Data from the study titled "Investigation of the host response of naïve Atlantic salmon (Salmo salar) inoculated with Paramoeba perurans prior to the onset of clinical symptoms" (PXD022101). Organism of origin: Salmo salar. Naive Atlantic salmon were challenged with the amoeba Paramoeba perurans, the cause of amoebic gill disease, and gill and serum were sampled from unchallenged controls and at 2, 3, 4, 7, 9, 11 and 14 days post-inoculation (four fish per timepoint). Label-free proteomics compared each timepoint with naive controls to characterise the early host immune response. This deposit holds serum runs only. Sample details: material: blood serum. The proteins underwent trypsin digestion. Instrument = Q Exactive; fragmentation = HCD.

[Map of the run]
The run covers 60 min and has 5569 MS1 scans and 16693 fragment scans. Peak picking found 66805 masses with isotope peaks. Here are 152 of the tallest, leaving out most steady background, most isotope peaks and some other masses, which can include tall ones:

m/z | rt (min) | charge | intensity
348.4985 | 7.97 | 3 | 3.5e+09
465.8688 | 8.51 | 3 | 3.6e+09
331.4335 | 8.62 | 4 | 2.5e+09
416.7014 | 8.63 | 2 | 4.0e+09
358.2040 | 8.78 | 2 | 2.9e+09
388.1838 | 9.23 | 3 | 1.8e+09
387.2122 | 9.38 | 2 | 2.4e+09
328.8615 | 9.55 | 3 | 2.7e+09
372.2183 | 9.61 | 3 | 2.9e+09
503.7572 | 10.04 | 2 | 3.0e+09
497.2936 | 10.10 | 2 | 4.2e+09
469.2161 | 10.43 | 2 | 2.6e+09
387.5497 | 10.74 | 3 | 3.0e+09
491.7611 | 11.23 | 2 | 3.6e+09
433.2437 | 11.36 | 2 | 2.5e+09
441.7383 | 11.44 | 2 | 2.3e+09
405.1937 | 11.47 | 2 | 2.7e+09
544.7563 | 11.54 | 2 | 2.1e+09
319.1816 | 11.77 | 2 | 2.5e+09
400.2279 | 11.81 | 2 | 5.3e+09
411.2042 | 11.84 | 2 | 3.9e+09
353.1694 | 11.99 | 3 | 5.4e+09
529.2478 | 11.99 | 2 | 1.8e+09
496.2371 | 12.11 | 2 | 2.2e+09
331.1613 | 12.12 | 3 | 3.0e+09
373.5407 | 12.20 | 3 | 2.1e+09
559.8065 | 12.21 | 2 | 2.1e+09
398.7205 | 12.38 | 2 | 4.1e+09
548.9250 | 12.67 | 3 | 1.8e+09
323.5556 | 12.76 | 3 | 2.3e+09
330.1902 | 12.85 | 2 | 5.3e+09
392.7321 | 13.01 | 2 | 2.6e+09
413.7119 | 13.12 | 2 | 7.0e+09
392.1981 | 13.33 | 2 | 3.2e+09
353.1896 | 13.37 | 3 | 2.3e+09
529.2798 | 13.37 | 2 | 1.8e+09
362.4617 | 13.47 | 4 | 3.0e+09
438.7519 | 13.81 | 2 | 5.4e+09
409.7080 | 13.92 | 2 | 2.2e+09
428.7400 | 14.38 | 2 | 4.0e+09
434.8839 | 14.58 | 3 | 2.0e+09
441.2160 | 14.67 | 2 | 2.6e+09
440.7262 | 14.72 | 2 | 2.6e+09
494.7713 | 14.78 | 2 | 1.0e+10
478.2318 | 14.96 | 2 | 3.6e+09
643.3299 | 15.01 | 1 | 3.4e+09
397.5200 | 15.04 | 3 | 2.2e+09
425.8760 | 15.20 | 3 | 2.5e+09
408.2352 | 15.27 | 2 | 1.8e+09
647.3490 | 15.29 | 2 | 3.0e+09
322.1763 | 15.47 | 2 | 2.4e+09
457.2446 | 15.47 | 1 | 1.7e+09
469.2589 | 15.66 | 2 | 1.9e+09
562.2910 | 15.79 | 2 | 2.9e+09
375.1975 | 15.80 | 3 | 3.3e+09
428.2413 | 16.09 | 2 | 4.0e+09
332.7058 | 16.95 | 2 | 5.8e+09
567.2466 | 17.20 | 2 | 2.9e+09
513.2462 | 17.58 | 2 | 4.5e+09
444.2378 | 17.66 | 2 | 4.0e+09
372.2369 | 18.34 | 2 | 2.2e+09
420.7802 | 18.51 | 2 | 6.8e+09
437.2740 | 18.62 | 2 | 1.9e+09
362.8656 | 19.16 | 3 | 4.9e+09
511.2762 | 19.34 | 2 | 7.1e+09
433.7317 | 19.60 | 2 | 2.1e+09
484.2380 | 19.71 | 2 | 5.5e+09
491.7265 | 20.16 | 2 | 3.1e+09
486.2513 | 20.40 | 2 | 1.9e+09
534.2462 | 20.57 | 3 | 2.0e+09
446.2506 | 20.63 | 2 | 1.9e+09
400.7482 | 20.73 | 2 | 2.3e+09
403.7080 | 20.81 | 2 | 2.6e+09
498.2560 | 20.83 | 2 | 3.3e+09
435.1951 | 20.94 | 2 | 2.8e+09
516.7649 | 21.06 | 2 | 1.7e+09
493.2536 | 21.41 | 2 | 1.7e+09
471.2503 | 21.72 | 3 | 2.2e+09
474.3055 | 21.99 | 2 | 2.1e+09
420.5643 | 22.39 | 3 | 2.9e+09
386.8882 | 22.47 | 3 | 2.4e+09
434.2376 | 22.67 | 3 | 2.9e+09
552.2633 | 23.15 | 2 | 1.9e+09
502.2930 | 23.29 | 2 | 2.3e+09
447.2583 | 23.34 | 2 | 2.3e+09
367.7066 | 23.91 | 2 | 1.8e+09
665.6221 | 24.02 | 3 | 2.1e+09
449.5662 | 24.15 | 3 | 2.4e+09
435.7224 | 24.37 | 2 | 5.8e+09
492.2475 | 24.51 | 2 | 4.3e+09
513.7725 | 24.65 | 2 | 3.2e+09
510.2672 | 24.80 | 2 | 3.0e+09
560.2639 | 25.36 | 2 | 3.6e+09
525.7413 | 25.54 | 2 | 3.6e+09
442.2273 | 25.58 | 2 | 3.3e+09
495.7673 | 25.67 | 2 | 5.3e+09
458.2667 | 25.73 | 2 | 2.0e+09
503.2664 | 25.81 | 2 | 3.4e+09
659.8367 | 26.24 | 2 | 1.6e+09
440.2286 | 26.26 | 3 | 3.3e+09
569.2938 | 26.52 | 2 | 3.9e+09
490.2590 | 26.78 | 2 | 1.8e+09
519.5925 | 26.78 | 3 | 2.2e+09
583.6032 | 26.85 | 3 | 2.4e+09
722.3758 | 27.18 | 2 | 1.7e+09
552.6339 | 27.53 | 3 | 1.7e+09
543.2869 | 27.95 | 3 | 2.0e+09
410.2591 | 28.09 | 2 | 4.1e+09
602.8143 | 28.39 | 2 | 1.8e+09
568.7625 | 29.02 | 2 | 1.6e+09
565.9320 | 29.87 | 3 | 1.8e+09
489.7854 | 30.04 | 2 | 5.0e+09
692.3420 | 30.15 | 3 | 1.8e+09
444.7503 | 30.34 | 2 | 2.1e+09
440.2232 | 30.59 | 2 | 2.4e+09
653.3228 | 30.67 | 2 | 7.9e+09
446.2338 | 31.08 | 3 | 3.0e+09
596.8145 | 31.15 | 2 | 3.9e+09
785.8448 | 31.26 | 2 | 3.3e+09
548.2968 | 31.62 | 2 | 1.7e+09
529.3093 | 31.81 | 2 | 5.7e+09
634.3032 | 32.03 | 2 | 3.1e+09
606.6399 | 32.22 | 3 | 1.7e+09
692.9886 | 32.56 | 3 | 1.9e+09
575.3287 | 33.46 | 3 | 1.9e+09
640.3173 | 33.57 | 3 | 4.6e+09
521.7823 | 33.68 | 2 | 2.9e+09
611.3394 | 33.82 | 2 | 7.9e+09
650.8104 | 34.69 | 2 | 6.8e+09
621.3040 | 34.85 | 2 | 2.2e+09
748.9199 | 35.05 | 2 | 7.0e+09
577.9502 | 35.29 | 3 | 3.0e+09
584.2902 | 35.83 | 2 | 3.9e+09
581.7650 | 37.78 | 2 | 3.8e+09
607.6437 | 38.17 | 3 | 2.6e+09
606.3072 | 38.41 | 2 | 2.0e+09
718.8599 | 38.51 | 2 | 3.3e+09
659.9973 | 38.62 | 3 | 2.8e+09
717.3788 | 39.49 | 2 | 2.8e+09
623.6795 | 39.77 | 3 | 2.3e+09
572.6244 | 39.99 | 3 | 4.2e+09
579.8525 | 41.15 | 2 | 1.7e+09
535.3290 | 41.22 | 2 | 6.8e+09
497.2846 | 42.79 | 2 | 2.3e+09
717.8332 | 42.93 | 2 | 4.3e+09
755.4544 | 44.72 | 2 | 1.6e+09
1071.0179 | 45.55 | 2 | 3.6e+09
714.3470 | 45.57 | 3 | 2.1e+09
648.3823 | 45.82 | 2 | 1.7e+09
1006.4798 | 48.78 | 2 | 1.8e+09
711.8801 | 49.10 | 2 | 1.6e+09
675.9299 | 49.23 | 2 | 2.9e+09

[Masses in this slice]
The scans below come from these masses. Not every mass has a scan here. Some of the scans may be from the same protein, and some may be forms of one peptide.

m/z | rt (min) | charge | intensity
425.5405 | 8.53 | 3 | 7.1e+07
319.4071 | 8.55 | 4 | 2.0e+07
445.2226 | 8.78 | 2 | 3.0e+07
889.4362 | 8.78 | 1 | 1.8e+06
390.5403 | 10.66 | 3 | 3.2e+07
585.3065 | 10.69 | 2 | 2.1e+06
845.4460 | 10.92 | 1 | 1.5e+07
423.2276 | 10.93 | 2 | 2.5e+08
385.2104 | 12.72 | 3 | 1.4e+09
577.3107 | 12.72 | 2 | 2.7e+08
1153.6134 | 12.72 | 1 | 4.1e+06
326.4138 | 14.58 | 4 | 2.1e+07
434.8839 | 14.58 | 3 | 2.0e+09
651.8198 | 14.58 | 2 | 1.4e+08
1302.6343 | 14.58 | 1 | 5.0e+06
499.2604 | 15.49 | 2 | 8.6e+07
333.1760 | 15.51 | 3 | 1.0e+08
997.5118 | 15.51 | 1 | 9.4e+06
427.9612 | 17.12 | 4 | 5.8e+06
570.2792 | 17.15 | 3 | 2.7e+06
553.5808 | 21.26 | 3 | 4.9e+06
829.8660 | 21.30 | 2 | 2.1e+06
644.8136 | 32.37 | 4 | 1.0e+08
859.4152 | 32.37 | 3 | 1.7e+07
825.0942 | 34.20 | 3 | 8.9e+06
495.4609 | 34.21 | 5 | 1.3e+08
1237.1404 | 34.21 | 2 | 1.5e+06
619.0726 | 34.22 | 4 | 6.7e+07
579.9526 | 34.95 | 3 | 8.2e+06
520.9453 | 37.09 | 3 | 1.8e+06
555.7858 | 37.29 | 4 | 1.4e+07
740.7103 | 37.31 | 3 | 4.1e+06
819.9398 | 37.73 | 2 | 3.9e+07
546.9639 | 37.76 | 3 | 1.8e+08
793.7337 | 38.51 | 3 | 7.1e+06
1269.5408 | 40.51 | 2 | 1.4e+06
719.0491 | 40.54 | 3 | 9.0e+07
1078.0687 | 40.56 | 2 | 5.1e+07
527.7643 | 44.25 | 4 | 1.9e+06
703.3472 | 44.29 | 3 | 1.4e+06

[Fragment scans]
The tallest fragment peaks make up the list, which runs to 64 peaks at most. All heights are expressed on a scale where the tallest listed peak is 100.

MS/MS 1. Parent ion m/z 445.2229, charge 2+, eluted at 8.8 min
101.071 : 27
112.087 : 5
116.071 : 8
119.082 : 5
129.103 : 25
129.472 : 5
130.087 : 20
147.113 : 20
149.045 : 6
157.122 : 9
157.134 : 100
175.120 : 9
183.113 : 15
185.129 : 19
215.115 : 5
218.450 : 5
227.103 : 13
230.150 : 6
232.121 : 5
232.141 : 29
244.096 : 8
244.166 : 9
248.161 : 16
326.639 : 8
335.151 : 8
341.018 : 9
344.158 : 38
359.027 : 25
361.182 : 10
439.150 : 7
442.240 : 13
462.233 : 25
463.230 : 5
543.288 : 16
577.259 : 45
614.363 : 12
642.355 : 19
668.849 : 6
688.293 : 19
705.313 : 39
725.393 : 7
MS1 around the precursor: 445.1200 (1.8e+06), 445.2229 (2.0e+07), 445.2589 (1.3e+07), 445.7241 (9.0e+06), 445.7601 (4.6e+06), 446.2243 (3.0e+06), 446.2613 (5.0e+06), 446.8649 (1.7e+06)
Possible peptides:
- ALQDTEGR (prob. 0.99)
Labelled peaks: y1 = 175.12, y2 = 232.14, y3 = 361.18, y4 = 462.23, y5 = 577.26, y6 = 705.31, b2 = 185.13, y2-NH3 = 215.12, y3-NH3 = 344.16, y6-NH3 = 688.29, a2 = 157.13, internal-QD = 244.10, Imm-Q = 101.07, Imm-R-NH3 = 112.09

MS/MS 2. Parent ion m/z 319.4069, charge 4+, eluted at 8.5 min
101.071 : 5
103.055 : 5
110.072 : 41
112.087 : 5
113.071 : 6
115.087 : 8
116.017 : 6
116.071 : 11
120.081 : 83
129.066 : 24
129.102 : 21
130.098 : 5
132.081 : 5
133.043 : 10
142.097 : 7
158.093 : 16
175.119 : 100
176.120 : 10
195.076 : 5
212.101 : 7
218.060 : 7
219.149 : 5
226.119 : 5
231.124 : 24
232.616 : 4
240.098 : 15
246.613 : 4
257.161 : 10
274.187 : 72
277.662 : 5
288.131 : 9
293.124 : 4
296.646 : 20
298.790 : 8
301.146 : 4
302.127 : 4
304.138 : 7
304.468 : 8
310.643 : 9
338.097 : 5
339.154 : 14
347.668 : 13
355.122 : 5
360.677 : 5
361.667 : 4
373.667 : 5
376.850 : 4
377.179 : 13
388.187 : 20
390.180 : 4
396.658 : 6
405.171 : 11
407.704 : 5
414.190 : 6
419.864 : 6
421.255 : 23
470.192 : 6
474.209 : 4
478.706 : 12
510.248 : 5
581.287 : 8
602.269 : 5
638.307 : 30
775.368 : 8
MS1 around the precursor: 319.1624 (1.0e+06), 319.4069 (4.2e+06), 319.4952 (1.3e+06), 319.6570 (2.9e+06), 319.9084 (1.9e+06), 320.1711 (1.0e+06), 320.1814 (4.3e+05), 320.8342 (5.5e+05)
Possible peptides:
- QQDKHGC[+57.0215]FVR (prob. 0.99)
Labelled peaks: y1 = 175.12, y2 = 274.19, y3 = 421.26, y4 = 581.29, y5 = 638.31, y6 = 775.37, y6++ = 388.19, b6++ = 347.67, y1-NH3 = 158.09, y2-NH3 = 257.16, b2-NH3 = 240.10, b3-NH3 = 355.12, b5-NH3++ = 310.64, b6-NH3++ = 339.15, a1 = 101.07, internal-GC[+57.0215] = 218.06, Imm-H = 110.07, Imm-R-NH3 = 112.09, Imm-F = 120.08, Imm-C(cam) = 133.04, y1 M+1 = 176.12

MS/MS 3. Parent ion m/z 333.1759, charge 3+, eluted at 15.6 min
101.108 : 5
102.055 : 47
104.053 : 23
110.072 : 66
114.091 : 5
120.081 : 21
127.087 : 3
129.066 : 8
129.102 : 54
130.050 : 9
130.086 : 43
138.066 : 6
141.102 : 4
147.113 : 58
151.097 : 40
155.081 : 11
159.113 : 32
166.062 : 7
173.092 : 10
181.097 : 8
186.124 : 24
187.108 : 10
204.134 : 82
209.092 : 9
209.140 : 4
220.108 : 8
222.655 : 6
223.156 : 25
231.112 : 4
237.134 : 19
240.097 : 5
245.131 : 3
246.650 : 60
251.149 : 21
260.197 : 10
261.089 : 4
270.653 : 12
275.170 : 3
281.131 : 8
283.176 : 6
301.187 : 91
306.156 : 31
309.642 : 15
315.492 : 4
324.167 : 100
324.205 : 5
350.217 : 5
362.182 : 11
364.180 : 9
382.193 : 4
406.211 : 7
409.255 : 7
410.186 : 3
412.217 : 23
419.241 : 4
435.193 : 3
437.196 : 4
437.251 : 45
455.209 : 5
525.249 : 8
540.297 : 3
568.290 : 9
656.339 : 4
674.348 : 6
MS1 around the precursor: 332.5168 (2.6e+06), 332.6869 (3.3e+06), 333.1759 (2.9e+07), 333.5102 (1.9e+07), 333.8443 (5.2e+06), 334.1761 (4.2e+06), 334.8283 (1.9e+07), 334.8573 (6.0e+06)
Possible peptides:
- SVHIMEPGK (prob. 0.99)
Labelled peaks: y1 = 147.11, y2 = 204.13, y3 = 301.19, y3++ = 151.10, y6 = 674.35, y7++ = 406.21, b2 = 187.11, b3 = 324.17, b4 = 437.25, b5 = 568.29, y1-H2O = 129.10, y1-NH3 = 130.09, y2-H2O = 186.12, y3-H2O = 283.18, y4-H2O = 412.22, y6-H2O = 656.34, b3-H2O = 306.16, b4-H2O = 419.24, a2 = 159.11, a4 = 409.26, a5 = 540.30, internal-PG-CO = 127.09, internal-PG = 155.08, internal-VH-CO = 209.14, internal-HI-CO = 223.16, internal-VH = 237.13, internal-IM = 245.13, internal-HI = 251.15, internal-ME = 261.09, internal-VHI = 350.22, internal-HIM = 382.19, Imm-K = 101.11, Imm-E = 102.06, Imm-M = 104.05, Imm-H = 110.07

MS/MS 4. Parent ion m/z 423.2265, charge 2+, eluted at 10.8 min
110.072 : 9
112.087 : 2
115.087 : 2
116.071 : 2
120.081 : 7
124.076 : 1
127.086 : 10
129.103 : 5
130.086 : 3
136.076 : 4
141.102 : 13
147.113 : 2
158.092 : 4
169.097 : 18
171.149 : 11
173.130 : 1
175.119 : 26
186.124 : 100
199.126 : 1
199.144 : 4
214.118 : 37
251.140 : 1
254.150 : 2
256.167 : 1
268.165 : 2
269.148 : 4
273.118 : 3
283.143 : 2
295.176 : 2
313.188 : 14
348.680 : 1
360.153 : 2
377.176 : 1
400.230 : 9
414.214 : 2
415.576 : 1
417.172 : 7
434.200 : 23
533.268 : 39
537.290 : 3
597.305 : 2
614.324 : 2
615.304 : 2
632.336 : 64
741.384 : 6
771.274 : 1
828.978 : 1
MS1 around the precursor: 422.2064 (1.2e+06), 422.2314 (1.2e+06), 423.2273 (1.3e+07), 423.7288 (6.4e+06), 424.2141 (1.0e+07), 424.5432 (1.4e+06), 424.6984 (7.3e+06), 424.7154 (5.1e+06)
Possible peptides:
- NVVVGSDR (prob. 0.99)
Labelled peaks: y1 = 175.12, y3 = 377.18, y4 = 434.20, y5 = 533.27, y6 = 632.34, b2 = 214.12, b3 = 313.19, y1-NH3 = 158.09, y2-NH3 = 273.12, y3-NH3 = 360.15, y4-NH3 = 417.17, y6-H2O = 614.32, y6-NH3 = 615.30, b3-H2O = 295.18, a2 = 186.12, internal-VV-CO = 171.15, internal-VV = 199.14, internal-VVG = 256.17, Imm-R-NH3 = 112.09

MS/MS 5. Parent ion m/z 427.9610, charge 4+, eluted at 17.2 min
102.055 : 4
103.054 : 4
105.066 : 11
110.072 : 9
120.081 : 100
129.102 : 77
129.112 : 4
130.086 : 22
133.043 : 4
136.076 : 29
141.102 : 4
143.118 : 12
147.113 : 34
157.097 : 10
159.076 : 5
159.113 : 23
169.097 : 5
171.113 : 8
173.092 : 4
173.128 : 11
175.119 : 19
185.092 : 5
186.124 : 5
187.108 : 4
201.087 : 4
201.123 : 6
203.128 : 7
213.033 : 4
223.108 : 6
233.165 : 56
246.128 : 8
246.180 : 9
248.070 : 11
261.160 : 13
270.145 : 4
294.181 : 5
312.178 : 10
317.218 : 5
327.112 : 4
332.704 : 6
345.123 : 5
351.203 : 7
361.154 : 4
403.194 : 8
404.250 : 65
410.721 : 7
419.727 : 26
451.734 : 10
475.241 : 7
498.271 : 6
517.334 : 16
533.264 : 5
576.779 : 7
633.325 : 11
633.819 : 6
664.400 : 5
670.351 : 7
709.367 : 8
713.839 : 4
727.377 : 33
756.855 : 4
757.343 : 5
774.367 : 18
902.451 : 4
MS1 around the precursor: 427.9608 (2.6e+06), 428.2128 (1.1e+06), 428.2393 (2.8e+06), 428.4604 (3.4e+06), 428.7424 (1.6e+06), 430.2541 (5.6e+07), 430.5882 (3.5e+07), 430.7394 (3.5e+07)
Possible peptides:
- VPSC[+57.0215]LSYKGNQYHR (prob. 0.99)
Labelled peaks: y1 = 175.12, y2 = 312.18, y3 = 475.24, y6 = 774.37, y7 = 902.45, y7++ = 451.73, y8++ = 533.26, y9++ = 576.78, y10++ = 633.33, y12++ = 756.86, y13++++ = 403.19, y6-NH3 = 757.34, Imm-H = 110.07, Imm-R = 129.11, Imm-C(cam) = 133.04, Imm-Y = 136.08

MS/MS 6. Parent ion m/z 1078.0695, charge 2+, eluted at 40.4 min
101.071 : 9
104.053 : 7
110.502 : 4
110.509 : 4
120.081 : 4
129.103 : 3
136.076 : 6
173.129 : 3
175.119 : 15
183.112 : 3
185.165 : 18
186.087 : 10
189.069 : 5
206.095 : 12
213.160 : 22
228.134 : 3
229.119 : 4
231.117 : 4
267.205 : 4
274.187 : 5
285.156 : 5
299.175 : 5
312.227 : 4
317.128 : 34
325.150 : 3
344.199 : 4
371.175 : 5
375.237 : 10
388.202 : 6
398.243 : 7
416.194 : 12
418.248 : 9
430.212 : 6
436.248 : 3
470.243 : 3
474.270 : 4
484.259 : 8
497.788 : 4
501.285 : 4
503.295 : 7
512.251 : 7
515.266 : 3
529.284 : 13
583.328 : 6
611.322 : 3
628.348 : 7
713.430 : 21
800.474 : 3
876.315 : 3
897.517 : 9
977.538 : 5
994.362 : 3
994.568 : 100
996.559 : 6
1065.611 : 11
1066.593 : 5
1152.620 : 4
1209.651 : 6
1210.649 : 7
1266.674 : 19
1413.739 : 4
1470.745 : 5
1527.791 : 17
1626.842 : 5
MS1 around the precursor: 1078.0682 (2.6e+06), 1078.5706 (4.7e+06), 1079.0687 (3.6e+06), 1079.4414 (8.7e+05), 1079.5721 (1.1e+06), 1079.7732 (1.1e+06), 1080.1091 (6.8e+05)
Possible peptides:
- LVMGQVGGFGGSAPPSPIQTVR (prob. 0.99)
Labelled peaks: y1 = 175.12, y2 = 274.19, y3 = 375.24, y4 = 503.30, y6 = 713.43, y7 = 800.47, y8 = 897.52, y9 = 994.57, y10 = 1065.61, y11 = 1152.62, y12 = 1209.65, y13 = 1266.67, y14 = 1413.74, y15 = 1470.75, y16 = 1527.79, y17 = 1626.84, b2 = 213.16, b3 = 344.20, b5 = 529.28, b6 = 628.35, y9-NH3 = 977.54, b5-NH3 = 512.25, b6-NH3 = 611.32, a2 = 185.17, a5 = 501.29, internal-GQ = 186.09, internal-MG = 189.07, internal-QV = 228.13, internal-VM = 231.12, internal-GQV = 285.16, internal-MGQ = 317.13, internal-VMGQ = 416.19, Imm-Q = 101.07, Imm-M = 104.05, Imm-F = 120.08, y12 M+1 = 1210.65

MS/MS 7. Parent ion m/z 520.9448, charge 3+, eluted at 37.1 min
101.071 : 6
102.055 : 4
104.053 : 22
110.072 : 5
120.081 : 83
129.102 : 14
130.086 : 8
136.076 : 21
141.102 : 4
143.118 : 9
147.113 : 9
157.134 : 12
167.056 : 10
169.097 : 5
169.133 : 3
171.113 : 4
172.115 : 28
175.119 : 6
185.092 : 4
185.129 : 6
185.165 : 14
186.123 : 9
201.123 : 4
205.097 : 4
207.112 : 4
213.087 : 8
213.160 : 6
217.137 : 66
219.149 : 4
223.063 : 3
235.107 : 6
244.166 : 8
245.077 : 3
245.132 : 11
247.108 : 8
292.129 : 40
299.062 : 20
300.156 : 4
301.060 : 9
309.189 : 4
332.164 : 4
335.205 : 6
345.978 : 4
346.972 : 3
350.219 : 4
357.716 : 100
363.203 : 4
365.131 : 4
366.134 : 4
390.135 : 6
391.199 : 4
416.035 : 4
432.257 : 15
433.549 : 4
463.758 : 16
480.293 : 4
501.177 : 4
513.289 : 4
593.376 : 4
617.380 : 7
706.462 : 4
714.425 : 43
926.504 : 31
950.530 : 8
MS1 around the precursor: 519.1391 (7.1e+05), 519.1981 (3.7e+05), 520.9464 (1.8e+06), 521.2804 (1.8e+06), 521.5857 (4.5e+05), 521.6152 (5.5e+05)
Possible peptides:
- MLSGFVPDPK[+57.0215]SLGR (prob. 0.90)
Labelled peaks: y1 = 175.12, y4 = 432.26, y5++ = 309.19, y6 = 714.43, y6++ = 357.72, y8 = 926.50, y8++ = 463.76, y9++ = 513.29, b2 = 245.13, b3 = 332.16, a2 = 217.14, internal-LG-CO = 143.12, internal-LG = 171.11, internal-PD-CO = 185.09, internal-LS = 201.12, internal-GF = 205.10, internal-PD = 213.09, internal-SGF = 292.13, internal-SGFV = 391.20, Imm-M = 104.05, Imm-F = 120.08

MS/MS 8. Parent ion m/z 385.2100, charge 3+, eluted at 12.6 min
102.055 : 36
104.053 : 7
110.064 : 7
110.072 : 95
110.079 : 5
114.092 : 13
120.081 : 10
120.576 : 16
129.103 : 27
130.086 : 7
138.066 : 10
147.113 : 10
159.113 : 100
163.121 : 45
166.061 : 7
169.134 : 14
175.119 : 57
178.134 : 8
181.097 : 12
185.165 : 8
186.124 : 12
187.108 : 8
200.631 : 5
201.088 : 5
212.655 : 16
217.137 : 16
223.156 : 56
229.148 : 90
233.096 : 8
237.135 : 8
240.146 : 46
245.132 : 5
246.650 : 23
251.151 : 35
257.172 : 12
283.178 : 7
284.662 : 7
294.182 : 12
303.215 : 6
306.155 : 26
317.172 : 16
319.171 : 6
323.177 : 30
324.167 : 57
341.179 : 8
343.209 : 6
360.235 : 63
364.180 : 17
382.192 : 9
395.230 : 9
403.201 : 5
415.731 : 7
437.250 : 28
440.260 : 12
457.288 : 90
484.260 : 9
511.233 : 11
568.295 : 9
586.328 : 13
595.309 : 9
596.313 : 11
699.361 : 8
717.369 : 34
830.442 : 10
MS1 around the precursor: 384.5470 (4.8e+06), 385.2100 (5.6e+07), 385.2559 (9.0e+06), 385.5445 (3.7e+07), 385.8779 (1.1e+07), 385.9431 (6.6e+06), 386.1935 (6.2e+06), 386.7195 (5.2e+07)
Against scan 3, this peptide measures about 156.10 Da heavier. The peaks in common include scan 3's b2, b3, b4 and b5. Moved by the same mass, divided by the ion's charge: scan 3's y1 to 303.22 (y2 here), y2 to 360.24 (y3 here), y3 to 457.29 (y4 here), y3++ to 229.15 (y4++ here), y7++ to 484.26 (y8++ here).
Possible peptides:
- SVHIMEPGKR (prob. 0.99)
Labelled peaks: y1 = 175.12, y2 = 303.22, y3 = 360.24, y4 = 457.29, y4++ = 229.15, y5 = 586.33, y6 = 717.37, y7++ = 415.73, y8++ = 484.26, y8+++ = 323.18, b2 = 187.11, b3 = 324.17, b4 = 437.25, b5 = 568.30, y3-NH3 = 343.21, y4-NH3 = 440.26, y5-H2O++ = 284.66, y6-H2O = 699.36, b3-H2O = 306.16, a2 = 159.11, internal-GK = 186.12, internal-IM-CO = 217.14, internal-HI-CO = 223.16, internal-VH = 237.14, internal-IM = 245.13, internal-HI = 251.15, internal-PGK = 283.18, internal-HIM = 382.19, internal-HIME = 511.23, Imm-E = 102.06, Imm-M = 104.05, Imm-H = 110.07

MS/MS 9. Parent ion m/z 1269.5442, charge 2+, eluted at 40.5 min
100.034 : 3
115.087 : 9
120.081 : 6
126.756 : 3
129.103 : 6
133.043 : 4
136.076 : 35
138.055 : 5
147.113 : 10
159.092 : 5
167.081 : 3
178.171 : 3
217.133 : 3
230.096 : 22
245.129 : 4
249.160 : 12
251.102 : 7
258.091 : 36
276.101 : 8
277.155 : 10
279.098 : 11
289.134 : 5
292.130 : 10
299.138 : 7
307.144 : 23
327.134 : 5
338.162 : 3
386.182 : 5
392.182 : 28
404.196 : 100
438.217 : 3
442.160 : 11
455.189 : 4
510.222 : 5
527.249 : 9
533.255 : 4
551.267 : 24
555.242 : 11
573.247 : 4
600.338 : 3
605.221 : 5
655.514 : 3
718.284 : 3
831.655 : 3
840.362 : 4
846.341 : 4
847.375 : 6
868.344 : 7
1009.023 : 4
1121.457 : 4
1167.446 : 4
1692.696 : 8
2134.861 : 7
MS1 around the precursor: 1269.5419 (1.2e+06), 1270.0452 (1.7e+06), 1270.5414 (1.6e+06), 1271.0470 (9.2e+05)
Possible peptides:
- IYDYYQPSDQAETEYVFPC[+57.0215]K plus a sodium ion in place of a proton (+21.982 Da), site not determined (prob. 0.40)
Labelled peaks: y1 = 147.11, y2 = 307.14, y3 = 404.20, y4 = 551.27, y14 = 1692.70, b2 = 277.16, b3 = 392.18, b4 = 555.24, b9 = 1167.45, b17 = 2134.86, y1-H2O = 129.10, y2-H2O = 289.13, y4-H2O = 533.26, a2 = 249.16, a4 = 527.25, internal-FP-CO = 217.13, internal-PC[+57.0215]-CO = 230.10, internal-FP = 245.13, internal-YD-CO = 251.10, internal-PC[+57.0215] = 258.09, internal-YD = 279.10, internal-YQ = 292.13, internal-YY-CO = 299.14, internal-YY = 327.13, internal-YDY = 442.16, internal-YYQ = 455.19, internal-YDYY = 605.22, Imm-F = 120.08, Imm-C(cam) = 133.04, Imm-Y = 136.08

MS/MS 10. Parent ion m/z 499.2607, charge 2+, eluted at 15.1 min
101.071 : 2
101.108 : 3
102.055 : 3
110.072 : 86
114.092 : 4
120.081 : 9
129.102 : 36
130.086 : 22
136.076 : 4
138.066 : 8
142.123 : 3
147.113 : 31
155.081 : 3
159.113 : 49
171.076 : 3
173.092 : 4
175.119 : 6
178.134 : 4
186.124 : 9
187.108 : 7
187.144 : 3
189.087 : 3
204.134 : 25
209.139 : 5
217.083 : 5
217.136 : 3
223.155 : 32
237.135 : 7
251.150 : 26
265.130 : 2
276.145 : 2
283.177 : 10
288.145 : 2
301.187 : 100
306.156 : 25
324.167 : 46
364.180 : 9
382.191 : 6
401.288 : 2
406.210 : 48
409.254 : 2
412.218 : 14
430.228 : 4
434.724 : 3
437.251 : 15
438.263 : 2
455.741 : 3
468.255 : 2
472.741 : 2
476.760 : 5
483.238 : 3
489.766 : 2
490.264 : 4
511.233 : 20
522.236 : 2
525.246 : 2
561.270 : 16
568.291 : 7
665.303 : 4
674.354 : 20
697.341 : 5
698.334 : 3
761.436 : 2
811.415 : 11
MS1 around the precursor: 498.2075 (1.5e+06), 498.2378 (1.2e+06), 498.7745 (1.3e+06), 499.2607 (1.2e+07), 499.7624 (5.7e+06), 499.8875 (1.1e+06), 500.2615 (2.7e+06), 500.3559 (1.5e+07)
The same neutral mass as scan 3, in a different charge state and at about the same time. Recurring here: scan 3's b3, b4, b5, y1, y2, y3, y6 and y7++.
Possible peptides:
- SVHIMEPGK (prob. 0.99)
Labelled peaks: y1 = 147.11, y2 = 204.13, y3 = 301.19, y4 = 430.23, y5 = 561.27, y6 = 674.35, y7 = 811.42, y7++ = 406.21, y8++ = 455.74, b2 = 187.11, b3 = 324.17, b4 = 437.25, b5 = 568.29, y1-H2O = 129.10, y1-NH3 = 130.09, y2-H2O = 186.12, y3-H2O = 283.18, y4-H2O = 412.22, b3-H2O = 306.16, a2 = 159.11, a4 = 409.25, internal-PG = 155.08, internal-VH-CO = 209.14, internal-HI-CO = 223.16, internal-VH = 237.14, internal-HI = 251.15, internal-HIM = 382.19, internal-HIME = 511.23, Imm-K = 101.11, Imm-E = 102.06, Imm-H = 110.07

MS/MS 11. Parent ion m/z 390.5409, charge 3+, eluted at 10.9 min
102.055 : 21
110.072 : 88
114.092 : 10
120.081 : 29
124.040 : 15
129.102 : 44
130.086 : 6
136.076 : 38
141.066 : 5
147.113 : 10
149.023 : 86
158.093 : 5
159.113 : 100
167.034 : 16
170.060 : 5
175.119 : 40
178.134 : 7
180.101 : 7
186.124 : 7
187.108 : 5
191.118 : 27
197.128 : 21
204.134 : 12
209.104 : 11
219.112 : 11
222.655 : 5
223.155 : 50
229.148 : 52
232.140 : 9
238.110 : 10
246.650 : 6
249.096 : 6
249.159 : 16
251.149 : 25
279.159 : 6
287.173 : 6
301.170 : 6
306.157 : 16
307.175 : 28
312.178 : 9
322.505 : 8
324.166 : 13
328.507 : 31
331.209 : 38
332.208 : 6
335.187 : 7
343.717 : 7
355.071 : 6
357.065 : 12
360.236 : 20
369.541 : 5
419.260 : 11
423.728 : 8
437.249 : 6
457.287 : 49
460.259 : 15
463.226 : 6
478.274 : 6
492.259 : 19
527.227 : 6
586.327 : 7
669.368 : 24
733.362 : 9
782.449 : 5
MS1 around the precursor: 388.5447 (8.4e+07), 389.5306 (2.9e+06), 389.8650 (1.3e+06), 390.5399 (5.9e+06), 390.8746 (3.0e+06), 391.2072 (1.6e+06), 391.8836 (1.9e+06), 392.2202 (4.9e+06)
Against scan 8, this peptide measures about 15.99 Da heavier. Shared peaks include that scan's b2, b3, b4, y1, y3, y4, y4++ and y5. Moved by the same mass, divided by the ion's charge: that scan's y6 to 733.36, y7++ to 423.73, y8++ to 492.26, y8+++ to 328.51.
Possible peptides:
- SVHIM[+15.9949]EPGKR (prob. 0.99)
Labelled peaks: y1 = 175.12, y3 = 360.24, y4 = 457.29, y4++ = 229.15, y5 = 586.33, y6 = 733.36, y7++ = 423.73, y8++ = 492.26, y8+++ = 328.51, b2 = 187.11, b3 = 324.17, b4 = 437.25, y1-NH3 = 158.09, y6-CH4SO = 669.37, y7-CH4SO = 782.45, y8-CH4SO++ = 460.26, b3-H2O = 306.16, a2 = 159.11, internal-HIM[+15.9949]E = 527.23, Imm-E = 102.06, Imm-H = 110.07

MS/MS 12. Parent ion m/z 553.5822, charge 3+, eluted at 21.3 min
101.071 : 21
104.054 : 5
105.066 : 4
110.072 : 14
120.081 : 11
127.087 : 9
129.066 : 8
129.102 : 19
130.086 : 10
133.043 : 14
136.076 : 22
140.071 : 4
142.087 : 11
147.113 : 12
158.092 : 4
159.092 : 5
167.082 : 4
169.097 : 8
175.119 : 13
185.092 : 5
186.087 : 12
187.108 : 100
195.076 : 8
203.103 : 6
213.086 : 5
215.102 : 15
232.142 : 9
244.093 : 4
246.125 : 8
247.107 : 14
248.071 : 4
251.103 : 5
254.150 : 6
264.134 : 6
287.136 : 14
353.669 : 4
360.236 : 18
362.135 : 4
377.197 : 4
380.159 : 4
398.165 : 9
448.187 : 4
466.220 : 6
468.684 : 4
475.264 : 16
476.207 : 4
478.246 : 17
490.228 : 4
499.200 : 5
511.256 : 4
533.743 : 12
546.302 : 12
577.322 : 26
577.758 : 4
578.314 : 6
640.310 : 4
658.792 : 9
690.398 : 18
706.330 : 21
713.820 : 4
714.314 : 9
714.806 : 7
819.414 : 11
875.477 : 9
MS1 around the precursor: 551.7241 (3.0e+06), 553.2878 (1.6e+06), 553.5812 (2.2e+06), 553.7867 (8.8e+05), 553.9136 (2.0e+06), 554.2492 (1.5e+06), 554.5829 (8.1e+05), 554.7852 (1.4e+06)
Possible peptides:
- DVQYSSC[+57.0215]LC[+57.0215]AN[+0.9840]GRK (prob. 0.99)
Labelled peaks: y1 = 147.11, y3 = 360.24, y4 = 475.26, y5 = 546.30, y6 = 706.33, y6++ = 353.67, y7 = 819.41, y8++ = 490.23, y9++ = 533.74, y11++ = 658.79, b2 = 215.10, y1-H2O = 129.10, y1-NH3 = 130.09, y12-H2O++ = 713.82, y12-NH3++ = 714.31, a2 = 187.11, internal-AN[+0.9840]G = 244.09, internal-SC[+57.0215] = 248.07, internal-YS = 251.10, internal-SSC[+57.0215]L = 448.19, Imm-Q = 101.07, Imm-C(cam) = 133.04, Imm-Y = 136.08

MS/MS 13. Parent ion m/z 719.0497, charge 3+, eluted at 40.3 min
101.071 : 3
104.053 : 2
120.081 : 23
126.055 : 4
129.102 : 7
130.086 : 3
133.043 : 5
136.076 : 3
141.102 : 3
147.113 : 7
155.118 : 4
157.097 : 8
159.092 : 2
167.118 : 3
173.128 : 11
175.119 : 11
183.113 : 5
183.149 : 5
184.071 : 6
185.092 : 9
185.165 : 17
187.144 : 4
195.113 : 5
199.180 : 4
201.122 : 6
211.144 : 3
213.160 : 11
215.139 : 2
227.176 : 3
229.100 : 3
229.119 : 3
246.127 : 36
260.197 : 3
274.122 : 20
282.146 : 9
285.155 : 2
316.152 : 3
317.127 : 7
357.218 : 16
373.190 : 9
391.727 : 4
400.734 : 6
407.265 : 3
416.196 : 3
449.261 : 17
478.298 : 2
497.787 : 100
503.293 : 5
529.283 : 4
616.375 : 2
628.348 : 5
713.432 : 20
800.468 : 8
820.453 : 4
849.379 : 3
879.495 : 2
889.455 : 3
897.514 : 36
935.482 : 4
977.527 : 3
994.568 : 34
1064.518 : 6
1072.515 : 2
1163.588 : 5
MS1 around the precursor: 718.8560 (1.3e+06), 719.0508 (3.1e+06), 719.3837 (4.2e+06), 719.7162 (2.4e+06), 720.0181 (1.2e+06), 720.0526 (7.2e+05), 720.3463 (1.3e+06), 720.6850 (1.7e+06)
Same neutral mass as scan 6, at another charge and at about the same time. Recurring here: scan 6's b5, b6, y1, y4, y6, y7, y8 and y9.
Possible peptides:
- LVMGQVGGFGGSAPPSPIQTVR (prob. 0.99)
Labelled peaks: y1 = 175.12, y4 = 503.29, y5 = 616.38, y6 = 713.43, y6++ = 357.22, y7 = 800.47, y7++ = 400.73, y8 = 897.51, y8++ = 449.26, y9 = 994.57, y9++ = 497.79, b2 = 213.16, b5 = 529.28, b6 = 628.35, b9 = 889.46, y7-H2O++ = 391.73, b12-H2O = 1072.52, a2 = 185.17, internal-VG-CO = 129.10, internal-VG = 157.10, internal-PP-CO = 167.12, internal-TV-CO = 173.13, internal-TV-H2O = 183.11, internal-PI-CO = 183.15, internal-PS = 185.09, internal-PP = 195.11, internal-TV = 201.12, internal-PI = 211.14, internal-PPS = 282.15, internal-GQV = 285.16, internal-MGQ = 317.13, internal-VMGQ = 416.20, Imm-Q = 101.07, Imm-M = 104.05, Imm-F = 120.08

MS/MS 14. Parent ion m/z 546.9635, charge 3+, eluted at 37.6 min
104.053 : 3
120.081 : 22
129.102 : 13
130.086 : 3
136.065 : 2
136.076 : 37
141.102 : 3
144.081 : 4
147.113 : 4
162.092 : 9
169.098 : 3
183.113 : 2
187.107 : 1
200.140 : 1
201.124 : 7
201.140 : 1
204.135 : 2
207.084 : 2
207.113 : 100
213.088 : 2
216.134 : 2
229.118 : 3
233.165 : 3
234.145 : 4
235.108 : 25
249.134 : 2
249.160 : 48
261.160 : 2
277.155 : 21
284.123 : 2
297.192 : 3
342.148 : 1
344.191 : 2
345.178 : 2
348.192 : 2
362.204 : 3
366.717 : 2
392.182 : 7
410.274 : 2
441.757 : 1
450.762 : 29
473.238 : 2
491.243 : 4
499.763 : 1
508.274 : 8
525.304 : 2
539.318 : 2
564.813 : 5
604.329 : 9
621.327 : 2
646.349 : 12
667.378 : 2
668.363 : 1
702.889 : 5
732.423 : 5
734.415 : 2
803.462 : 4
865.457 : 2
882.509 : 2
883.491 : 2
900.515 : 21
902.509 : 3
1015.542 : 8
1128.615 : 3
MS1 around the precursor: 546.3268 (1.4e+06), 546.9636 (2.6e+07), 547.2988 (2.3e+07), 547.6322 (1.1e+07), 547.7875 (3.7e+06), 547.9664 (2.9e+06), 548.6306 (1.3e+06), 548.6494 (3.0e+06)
Possible peptides:
- SFIYIDPAKIEQSK (prob. 0.99)
Labelled peaks: y1 = 147.11, y2 = 234.15, y3 = 362.20, y4 = 491.24, y5 = 604.33, y6 = 732.42, y6++ = 366.72, y7 = 803.46, y8 = 900.52, y8++ = 450.76, y9 = 1015.54, y9++ = 508.27, y10 = 1128.62, y10++ = 564.81, y11++ = 646.35, y12++ = 702.89, b2 = 235.11, b3 = 348.19, y1-H2O = 129.10, y1-NH3 = 130.09, y2-H2O = 216.13, y3-H2O = 344.19, y3-NH3 = 345.18, y4-H2O = 473.24, y8-H2O = 882.51, y8-NH3 = 883.49, y8-H2O++ = 441.76, y9-NH3++ = 499.76, a2 = 207.11, internal-PA-CO = 141.10, internal-PA = 169.10, internal-AK = 200.14, internal-ID-CO = 201.12, internal-DP = 213.09, internal-ID = 229.12, internal-FI-CO = 233.17, internal-IY-CO = 249.16, internal-FI = 261.16, internal-IY = 277.16, internal-DPA = 284.12, internal-PAK = 297.19, internal-YID = 392.18, internal-PAKI = 410.27, internal-PAKIE = 539.32, internal-PAKIEQ = 667.38, Imm-F = 120.08, Imm-Y = 136.08

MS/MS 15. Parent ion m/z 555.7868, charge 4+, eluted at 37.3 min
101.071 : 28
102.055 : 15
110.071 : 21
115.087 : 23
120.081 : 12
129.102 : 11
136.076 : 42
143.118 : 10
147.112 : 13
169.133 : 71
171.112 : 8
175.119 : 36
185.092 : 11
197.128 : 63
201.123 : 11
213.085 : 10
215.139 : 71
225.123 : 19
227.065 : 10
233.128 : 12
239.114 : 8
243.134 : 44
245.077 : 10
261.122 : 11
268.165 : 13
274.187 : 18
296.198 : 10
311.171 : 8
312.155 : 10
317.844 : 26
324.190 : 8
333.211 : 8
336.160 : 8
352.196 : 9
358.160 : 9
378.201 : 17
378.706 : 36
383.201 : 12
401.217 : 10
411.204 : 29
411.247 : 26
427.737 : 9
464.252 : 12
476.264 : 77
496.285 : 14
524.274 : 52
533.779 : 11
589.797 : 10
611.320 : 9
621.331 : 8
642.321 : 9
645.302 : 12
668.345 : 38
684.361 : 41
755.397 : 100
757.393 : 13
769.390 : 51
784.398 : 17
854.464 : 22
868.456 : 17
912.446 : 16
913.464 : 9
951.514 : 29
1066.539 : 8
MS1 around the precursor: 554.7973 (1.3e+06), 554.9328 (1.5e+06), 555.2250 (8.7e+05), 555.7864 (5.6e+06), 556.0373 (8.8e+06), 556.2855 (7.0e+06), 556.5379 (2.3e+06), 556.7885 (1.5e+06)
Possible peptides:
- ATTHIPYQLEDPVAC[+57.0215]LHVR (prob. 0.99)
Labelled peaks: y1 = 175.12, y2 = 274.19, y3 = 411.25, y5 = 684.36, y6 = 755.40, y6++ = 378.20, y7 = 854.46, y7++ = 427.74, y8 = 951.51, y8++ = 476.26, y8+++ = 317.84, y9 = 1066.54, y9++ = 533.78, b4 = 411.20, b6 = 621.33, b6++ = 311.17, b7 = 784.40, b8 = 912.45, a4 = 383.20, internal-VA-CO = 143.12, internal-PV-CO = 169.13, internal-VA = 171.11, internal-DP-CO = 185.09, internal-PV = 197.13, internal-DP = 213.09, internal-LE-CO = 215.14, internal-LE-H2O = 225.12, internal-ED-H2O = 227.07, internal-PY-CO = 233.13, internal-TH = 239.11, internal-LE = 243.13, internal-ED = 245.08, internal-PY = 261.12, internal-PVA = 268.17, internal-DPV = 312.16, internal-THI = 352.20, internal-LED = 358.16, Imm-Q = 101.07, Imm-E = 102.06, Imm-H = 110.07, Imm-Y = 136.08

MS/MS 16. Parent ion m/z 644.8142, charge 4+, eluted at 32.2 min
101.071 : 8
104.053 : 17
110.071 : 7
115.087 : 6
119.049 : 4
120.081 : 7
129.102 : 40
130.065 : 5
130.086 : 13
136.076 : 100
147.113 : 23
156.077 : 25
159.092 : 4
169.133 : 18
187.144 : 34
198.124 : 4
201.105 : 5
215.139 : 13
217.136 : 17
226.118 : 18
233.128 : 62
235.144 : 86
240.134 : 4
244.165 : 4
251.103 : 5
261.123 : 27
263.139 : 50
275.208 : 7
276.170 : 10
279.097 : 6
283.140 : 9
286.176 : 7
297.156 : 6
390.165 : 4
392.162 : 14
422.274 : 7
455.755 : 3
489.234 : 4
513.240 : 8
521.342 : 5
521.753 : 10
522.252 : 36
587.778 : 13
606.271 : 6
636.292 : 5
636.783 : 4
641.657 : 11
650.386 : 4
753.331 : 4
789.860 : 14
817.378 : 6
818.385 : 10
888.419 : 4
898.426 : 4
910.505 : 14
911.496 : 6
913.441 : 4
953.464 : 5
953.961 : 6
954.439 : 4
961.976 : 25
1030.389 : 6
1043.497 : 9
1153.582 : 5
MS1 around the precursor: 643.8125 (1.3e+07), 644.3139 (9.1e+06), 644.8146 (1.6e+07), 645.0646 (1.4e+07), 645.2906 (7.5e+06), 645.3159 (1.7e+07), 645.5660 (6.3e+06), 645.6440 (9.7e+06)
Possible peptides:
- YVMPYPGQTEEKNEPYEVFKK (prob. 0.99)
Labelled peaks: y1 = 147.11, y2 = 275.21, y3 = 422.27, y4 = 521.34, y5 = 650.39, y7 = 910.51, y7++ = 455.76, y9 = 1153.58, y15++ = 913.44, y16++ = 961.98, y16+++ = 641.66, y17++ = 1043.50, b2 = 263.14, y1-H2O = 129.10, y1-NH3 = 130.09, y16-NH3++ = 953.46, b5-H2O = 636.29, a2 = 235.14, internal-PY-CO = 233.13, internal-PY = 261.12, internal-FK = 276.17, internal-PGQ = 283.14, internal-EPY = 390.17, internal-MPY = 392.16, internal-PYEV = 489.23, Imm-Q = 101.07, Imm-M = 104.05, Imm-F = 120.08, Imm-Y = 136.08, y16-NH3++ M+1 = 953.96

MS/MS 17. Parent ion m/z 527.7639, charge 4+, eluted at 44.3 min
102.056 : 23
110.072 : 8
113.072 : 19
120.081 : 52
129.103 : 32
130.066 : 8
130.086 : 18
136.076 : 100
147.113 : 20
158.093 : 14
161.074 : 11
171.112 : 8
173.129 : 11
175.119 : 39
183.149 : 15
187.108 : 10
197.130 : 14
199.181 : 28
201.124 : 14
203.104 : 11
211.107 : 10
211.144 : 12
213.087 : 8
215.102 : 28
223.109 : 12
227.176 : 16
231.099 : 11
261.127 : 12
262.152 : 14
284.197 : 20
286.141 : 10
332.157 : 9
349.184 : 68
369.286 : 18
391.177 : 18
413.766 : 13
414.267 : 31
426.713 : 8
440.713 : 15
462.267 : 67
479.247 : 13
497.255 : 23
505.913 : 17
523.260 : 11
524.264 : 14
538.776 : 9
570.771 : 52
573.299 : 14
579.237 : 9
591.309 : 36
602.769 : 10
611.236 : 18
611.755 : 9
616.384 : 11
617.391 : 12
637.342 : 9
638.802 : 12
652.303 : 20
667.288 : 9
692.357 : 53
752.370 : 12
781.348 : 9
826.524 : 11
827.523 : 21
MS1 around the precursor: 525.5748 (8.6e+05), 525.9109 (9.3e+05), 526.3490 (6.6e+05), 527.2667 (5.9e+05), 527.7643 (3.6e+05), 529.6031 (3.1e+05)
Possible peptides:
- VDAKDDHVLM[+15.9949]YLTELSSR (prob. 0.99)
Labelled peaks: y1 = 175.12, y2 = 262.15, y3 = 349.18, y4 = 462.27, y5 = 591.31, y6 = 692.36, b2 = 215.10, b3 = 286.14, b7 = 781.35, b7++ = 391.18, b8++ = 440.71, b9++ = 497.26, b10++ = 570.77, b11++ = 652.30, y1-NH3 = 158.09, y3-NH3 = 332.16, y5-H2O = 573.30, a2 = 187.11, precursor-H2O++++ = 523.26, internal-LS-CO = 173.13, internal-LS = 201.12, internal-TE-CO = 203.10, internal-TE-H2O = 213.09, internal-TE = 231.10, internal-LM[+15.9949] = 261.13, Imm-E = 102.06, Imm-H = 110.07, Imm-Y = 136.08

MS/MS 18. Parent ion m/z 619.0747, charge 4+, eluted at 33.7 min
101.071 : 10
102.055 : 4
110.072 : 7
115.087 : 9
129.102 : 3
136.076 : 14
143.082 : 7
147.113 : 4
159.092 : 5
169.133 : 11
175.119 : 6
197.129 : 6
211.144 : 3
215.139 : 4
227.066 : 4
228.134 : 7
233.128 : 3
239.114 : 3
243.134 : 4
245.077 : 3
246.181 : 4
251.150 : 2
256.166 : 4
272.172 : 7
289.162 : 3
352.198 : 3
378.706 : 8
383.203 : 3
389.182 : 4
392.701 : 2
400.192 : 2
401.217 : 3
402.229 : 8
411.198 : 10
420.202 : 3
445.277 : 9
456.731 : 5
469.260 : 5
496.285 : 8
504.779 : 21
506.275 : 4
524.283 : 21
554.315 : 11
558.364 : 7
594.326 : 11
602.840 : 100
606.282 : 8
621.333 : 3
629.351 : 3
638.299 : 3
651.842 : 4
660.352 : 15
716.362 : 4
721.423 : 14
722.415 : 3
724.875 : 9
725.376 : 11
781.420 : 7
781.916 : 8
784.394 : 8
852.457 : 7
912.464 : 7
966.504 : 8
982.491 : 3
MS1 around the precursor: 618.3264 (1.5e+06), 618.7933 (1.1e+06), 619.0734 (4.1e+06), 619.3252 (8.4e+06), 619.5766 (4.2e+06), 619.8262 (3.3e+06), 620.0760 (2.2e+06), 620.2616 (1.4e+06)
Against scan 15, the neutral mass is about 253.15 Da heavier. The peaks in common include that scan's b4, b6, b7, b8 and y1. Moved by the same mass, divided by the ion's charge: scan 15's y6++ to 504.78 (y8++ here), y7++ to 554.32 (y9++ here), y8++ to 602.84 (y10++ here), y8+++ to 402.23 (y10+++ here), y9++ to 660.35 (y11++ here).
Possible peptides:
- ATTHIPYQLEDPVAC[+57.0215]LHVRPR (prob. 0.99)
Labelled peaks: y1 = 175.12, y2 = 272.17, y7++ = 469.26, y8++ = 504.78, y9++ = 554.32, y10++ = 602.84, y10+++ = 402.23, y11++ = 660.35, y12++ = 724.88, y13++ = 781.42, b4 = 411.20, b5 = 524.28, b6 = 621.33, b7 = 784.39, b7++ = 392.70, b8 = 912.46, b8++ = 456.73, y10-NH3++ = 594.33, y11-NH3++ = 651.84, y12-NH3++ = 716.36, y16-H2O++ = 966.50, b5-H2O = 506.28, a4 = 383.20, a5 = 496.29, internal-PV-CO = 169.13, internal-PV = 197.13, internal-IP = 211.14, internal-LE-CO = 215.14, internal-ED-H2O = 227.07, internal-TH = 239.11, internal-LE = 243.13, internal-ED = 245.08, internal-HI = 251.15, internal-THI = 352.20, internal-PYQ = 389.18, Imm-Q = 101.07, Imm-E = 102.06, Imm-H = 110.07, Imm-Y = 136.08, y12++ M+1 = 725.38, y13++ M+1 = 781.92

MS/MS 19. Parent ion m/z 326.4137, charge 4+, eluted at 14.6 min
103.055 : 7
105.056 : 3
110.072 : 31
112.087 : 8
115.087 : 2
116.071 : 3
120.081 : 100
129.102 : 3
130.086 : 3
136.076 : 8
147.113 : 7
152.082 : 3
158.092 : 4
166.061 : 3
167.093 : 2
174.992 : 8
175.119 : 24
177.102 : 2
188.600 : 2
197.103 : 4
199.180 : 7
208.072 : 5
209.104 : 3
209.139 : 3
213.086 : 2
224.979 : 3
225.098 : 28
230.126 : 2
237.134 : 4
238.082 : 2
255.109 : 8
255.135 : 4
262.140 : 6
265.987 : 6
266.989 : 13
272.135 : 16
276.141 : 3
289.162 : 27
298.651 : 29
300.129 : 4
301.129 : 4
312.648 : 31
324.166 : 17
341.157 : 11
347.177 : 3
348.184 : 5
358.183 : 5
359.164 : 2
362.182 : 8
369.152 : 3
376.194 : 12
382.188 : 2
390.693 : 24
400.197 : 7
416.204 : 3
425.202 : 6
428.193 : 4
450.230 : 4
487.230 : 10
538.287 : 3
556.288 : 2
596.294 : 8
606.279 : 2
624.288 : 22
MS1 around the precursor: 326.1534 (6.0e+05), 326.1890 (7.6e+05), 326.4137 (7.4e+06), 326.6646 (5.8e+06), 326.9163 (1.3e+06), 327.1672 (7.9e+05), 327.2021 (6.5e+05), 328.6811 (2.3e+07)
Possible peptides:
- SHVYHVGFSNR (prob. 0.99)
Labelled peaks: y1 = 175.12, y2 = 289.16, y3 = 376.19, y3++ = 188.60, b2 = 225.10, b3 = 324.17, b4 = 487.23, b5 = 624.29, b5++ = 312.65, b6++ = 362.18, b7++ = 390.69, y1-NH3 = 158.09, y2-NH3 = 272.14, y3-H2O = 358.18, y3-NH3 = 359.16, y7-NH3++ = 400.20, b5-H2O = 606.28, a2 = 197.10, a5 = 596.29, internal-HV-CO = 209.14, internal-HV = 237.13, internal-YH = 301.13, Imm-H = 110.07, Imm-R-NH3 = 112.09, Imm-F = 120.08, Imm-Y = 136.08

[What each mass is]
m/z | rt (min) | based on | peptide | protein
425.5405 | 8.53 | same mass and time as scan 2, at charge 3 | QQDKHGC[+57.0215]FVR | Alpha-2-macroglobulin (A0A1S3NRT6)
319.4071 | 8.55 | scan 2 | QQDKHGC[+57.0215]FVR | Alpha-2-macroglobulin (A0A1S3NRT6)
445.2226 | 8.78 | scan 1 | ALQDTEGR | Alpha-2-macroglobulin (A0A1S3NRT6)
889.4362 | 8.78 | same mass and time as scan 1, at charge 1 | ALQDTEGR | Alpha-2-macroglobulin (A0A1S3NRT6)
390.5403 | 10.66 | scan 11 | SVHIM[+15.9949]EPGKR | Alpha-2-macroglobulin (A0A1S3NRT6)
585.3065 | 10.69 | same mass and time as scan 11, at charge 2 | SVHIM[+15.9949]EPGKR | Alpha-2-macroglobulin (A0A1S3NRT6)
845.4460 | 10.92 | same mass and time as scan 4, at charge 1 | NVVVGSDR | Alpha-2-macroglobulin (A0A1S3NRT6)
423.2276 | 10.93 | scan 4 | NVVVGSDR | Alpha-2-macroglobulin (A0A1S3NRT6)
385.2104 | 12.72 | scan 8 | SVHIMEPGKR | Alpha-2-macroglobulin (A0A1S3NRT6)
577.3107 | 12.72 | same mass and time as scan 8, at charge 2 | SVHIMEPGKR | Alpha-2-macroglobulin (A0A1S3NRT6)
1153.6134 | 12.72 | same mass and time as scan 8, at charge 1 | SVHIMEPGKR | Alpha-2-macroglobulin (A0A1S3NRT6)
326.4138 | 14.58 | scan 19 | SHVYHVGFSNR | Alpha-2-macroglobulin (A0A1S3NRT6)
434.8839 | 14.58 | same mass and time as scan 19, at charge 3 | SHVYHVGFSNR | Alpha-2-macroglobulin (A0A1S3NRT6)
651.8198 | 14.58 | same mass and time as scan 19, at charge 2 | SHVYHVGFSNR | Alpha-2-macroglobulin (A0A1S3NRT6)
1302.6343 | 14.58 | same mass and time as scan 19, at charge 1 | SHVYHVGFSNR | Alpha-2-macroglobulin (A0A1S3NRT6)
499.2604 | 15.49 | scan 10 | SVHIMEPGK | Alpha-2-macroglobulin (A0A1S3NRT6)
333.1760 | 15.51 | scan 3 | SVHIMEPGK | Alpha-2-macroglobulin (A0A1S3NRT6)
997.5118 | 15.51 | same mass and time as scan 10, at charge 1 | SVHIMEPGK | Alpha-2-macroglobulin (A0A1S3NRT6)
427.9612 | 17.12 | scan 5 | VPSC[+57.0215]LSYKGNQYHR | Alpha-2-macroglobulin (A0A1S3NRT6)
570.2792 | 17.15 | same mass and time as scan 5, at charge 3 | VPSC[+57.0215]LSYKGNQYHR | Alpha-2-macroglobulin (A0A1S3NRT6)
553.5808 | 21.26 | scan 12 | DVQYSSC[+57.0215]LC[+57.0215]AN[+0.9840]GRK | Alpha-2-macroglobulin (A0A1S3NRT6)
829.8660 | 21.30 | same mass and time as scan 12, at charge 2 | DVQYSSC[+57.0215]LC[+57.0215]AN[+0.9840]GRK | Alpha-2-macroglobulin (A0A1S3NRT6)
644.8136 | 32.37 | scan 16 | YVMPYPGQTEEKNEPYEVFKK | Alpha-2-macroglobulin (A0A1S3NRT6)
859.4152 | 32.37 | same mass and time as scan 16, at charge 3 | YVMPYPGQTEEKNEPYEVFKK | Alpha-2-macroglobulin (A0A1S3NRT6)
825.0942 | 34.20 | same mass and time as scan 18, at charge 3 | ATTHIPYQLEDPVAC[+57.0215]LHVRPR | Alpha-2-macroglobulin (A0A1S3NRT6)
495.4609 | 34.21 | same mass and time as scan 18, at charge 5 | ATTHIPYQLEDPVAC[+57.0215]LHVRPR | Alpha-2-macroglobulin (A0A1S3NRT6)
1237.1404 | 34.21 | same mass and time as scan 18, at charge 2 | ATTHIPYQLEDPVAC[+57.0215]LHVRPR | Alpha-2-macroglobulin (A0A1S3NRT6)
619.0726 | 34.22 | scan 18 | ATTHIPYQLEDPVAC[+57.0215]LHVRPR | Alpha-2-macroglobulin (A0A1S3NRT6)
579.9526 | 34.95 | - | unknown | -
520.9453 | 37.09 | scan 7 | MLSGFVPDPK[+57.0215]SLGR | Alpha-2-macroglobulin (A0A1S3NRT6)
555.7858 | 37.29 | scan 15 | ATTHIPYQLEDPVAC[+57.0215]LHVR | Alpha-2-macroglobulin (A0A1S3NRT6)
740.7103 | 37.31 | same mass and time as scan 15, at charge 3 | ATTHIPYQLEDPVAC[+57.0215]LHVR | Alpha-2-macroglobulin (A0A1S3NRT6)
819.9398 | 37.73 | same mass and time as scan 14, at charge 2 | SFIYIDPAKIEQSK | Alpha-2-macroglobulin (A0A1S3NRT6)
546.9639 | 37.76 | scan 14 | SFIYIDPAKIEQSK | Alpha-2-macroglobulin (A0A1S3NRT6)
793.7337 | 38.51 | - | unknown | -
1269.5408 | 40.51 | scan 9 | IYDYYQPSDQAETEYVFPC[+57.0215]K + a sodium ion in place of a proton (+21.982 Da) (site open) (only a guess) | Alpha-2-macroglobulin (A0A1S3NRT6), if the peptide is right
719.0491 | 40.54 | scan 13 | LVMGQVGGFGGSAPPSPIQTVR | Alpha-2-macroglobulin (A0A1S3NRT6)
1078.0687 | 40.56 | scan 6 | LVMGQVGGFGGSAPPSPIQTVR | Alpha-2-macroglobulin (A0A1S3NRT6)
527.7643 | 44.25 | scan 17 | VDAKDDHVLM[+15.9949]YLTELSSR | Alpha-2-macroglobulin (A0A1S3NRT6)
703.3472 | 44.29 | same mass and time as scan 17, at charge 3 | VDAKDDHVLM[+15.9949]YLTELSSR | Alpha-2-macroglobulin (A0A1S3NRT6)

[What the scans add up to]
- Scans 1, 2, 3, 4, 5, 6, 7, 8, 10, 11, 12, 13, 14, 15, 16, 17, 18 and 19: 15 peptides of Alpha-2-macroglobulin (LOC106580921, A0A1S3NRT6). These scans cover residues 619-628, 642-662, 664-684, 697-721, 727-748, 856-869, 953-960, 1065-1078, 1084-1093, 1297-1304, 1377-1390 and 1400-1417 of its 1461 residues. Scan 9 may belong here too.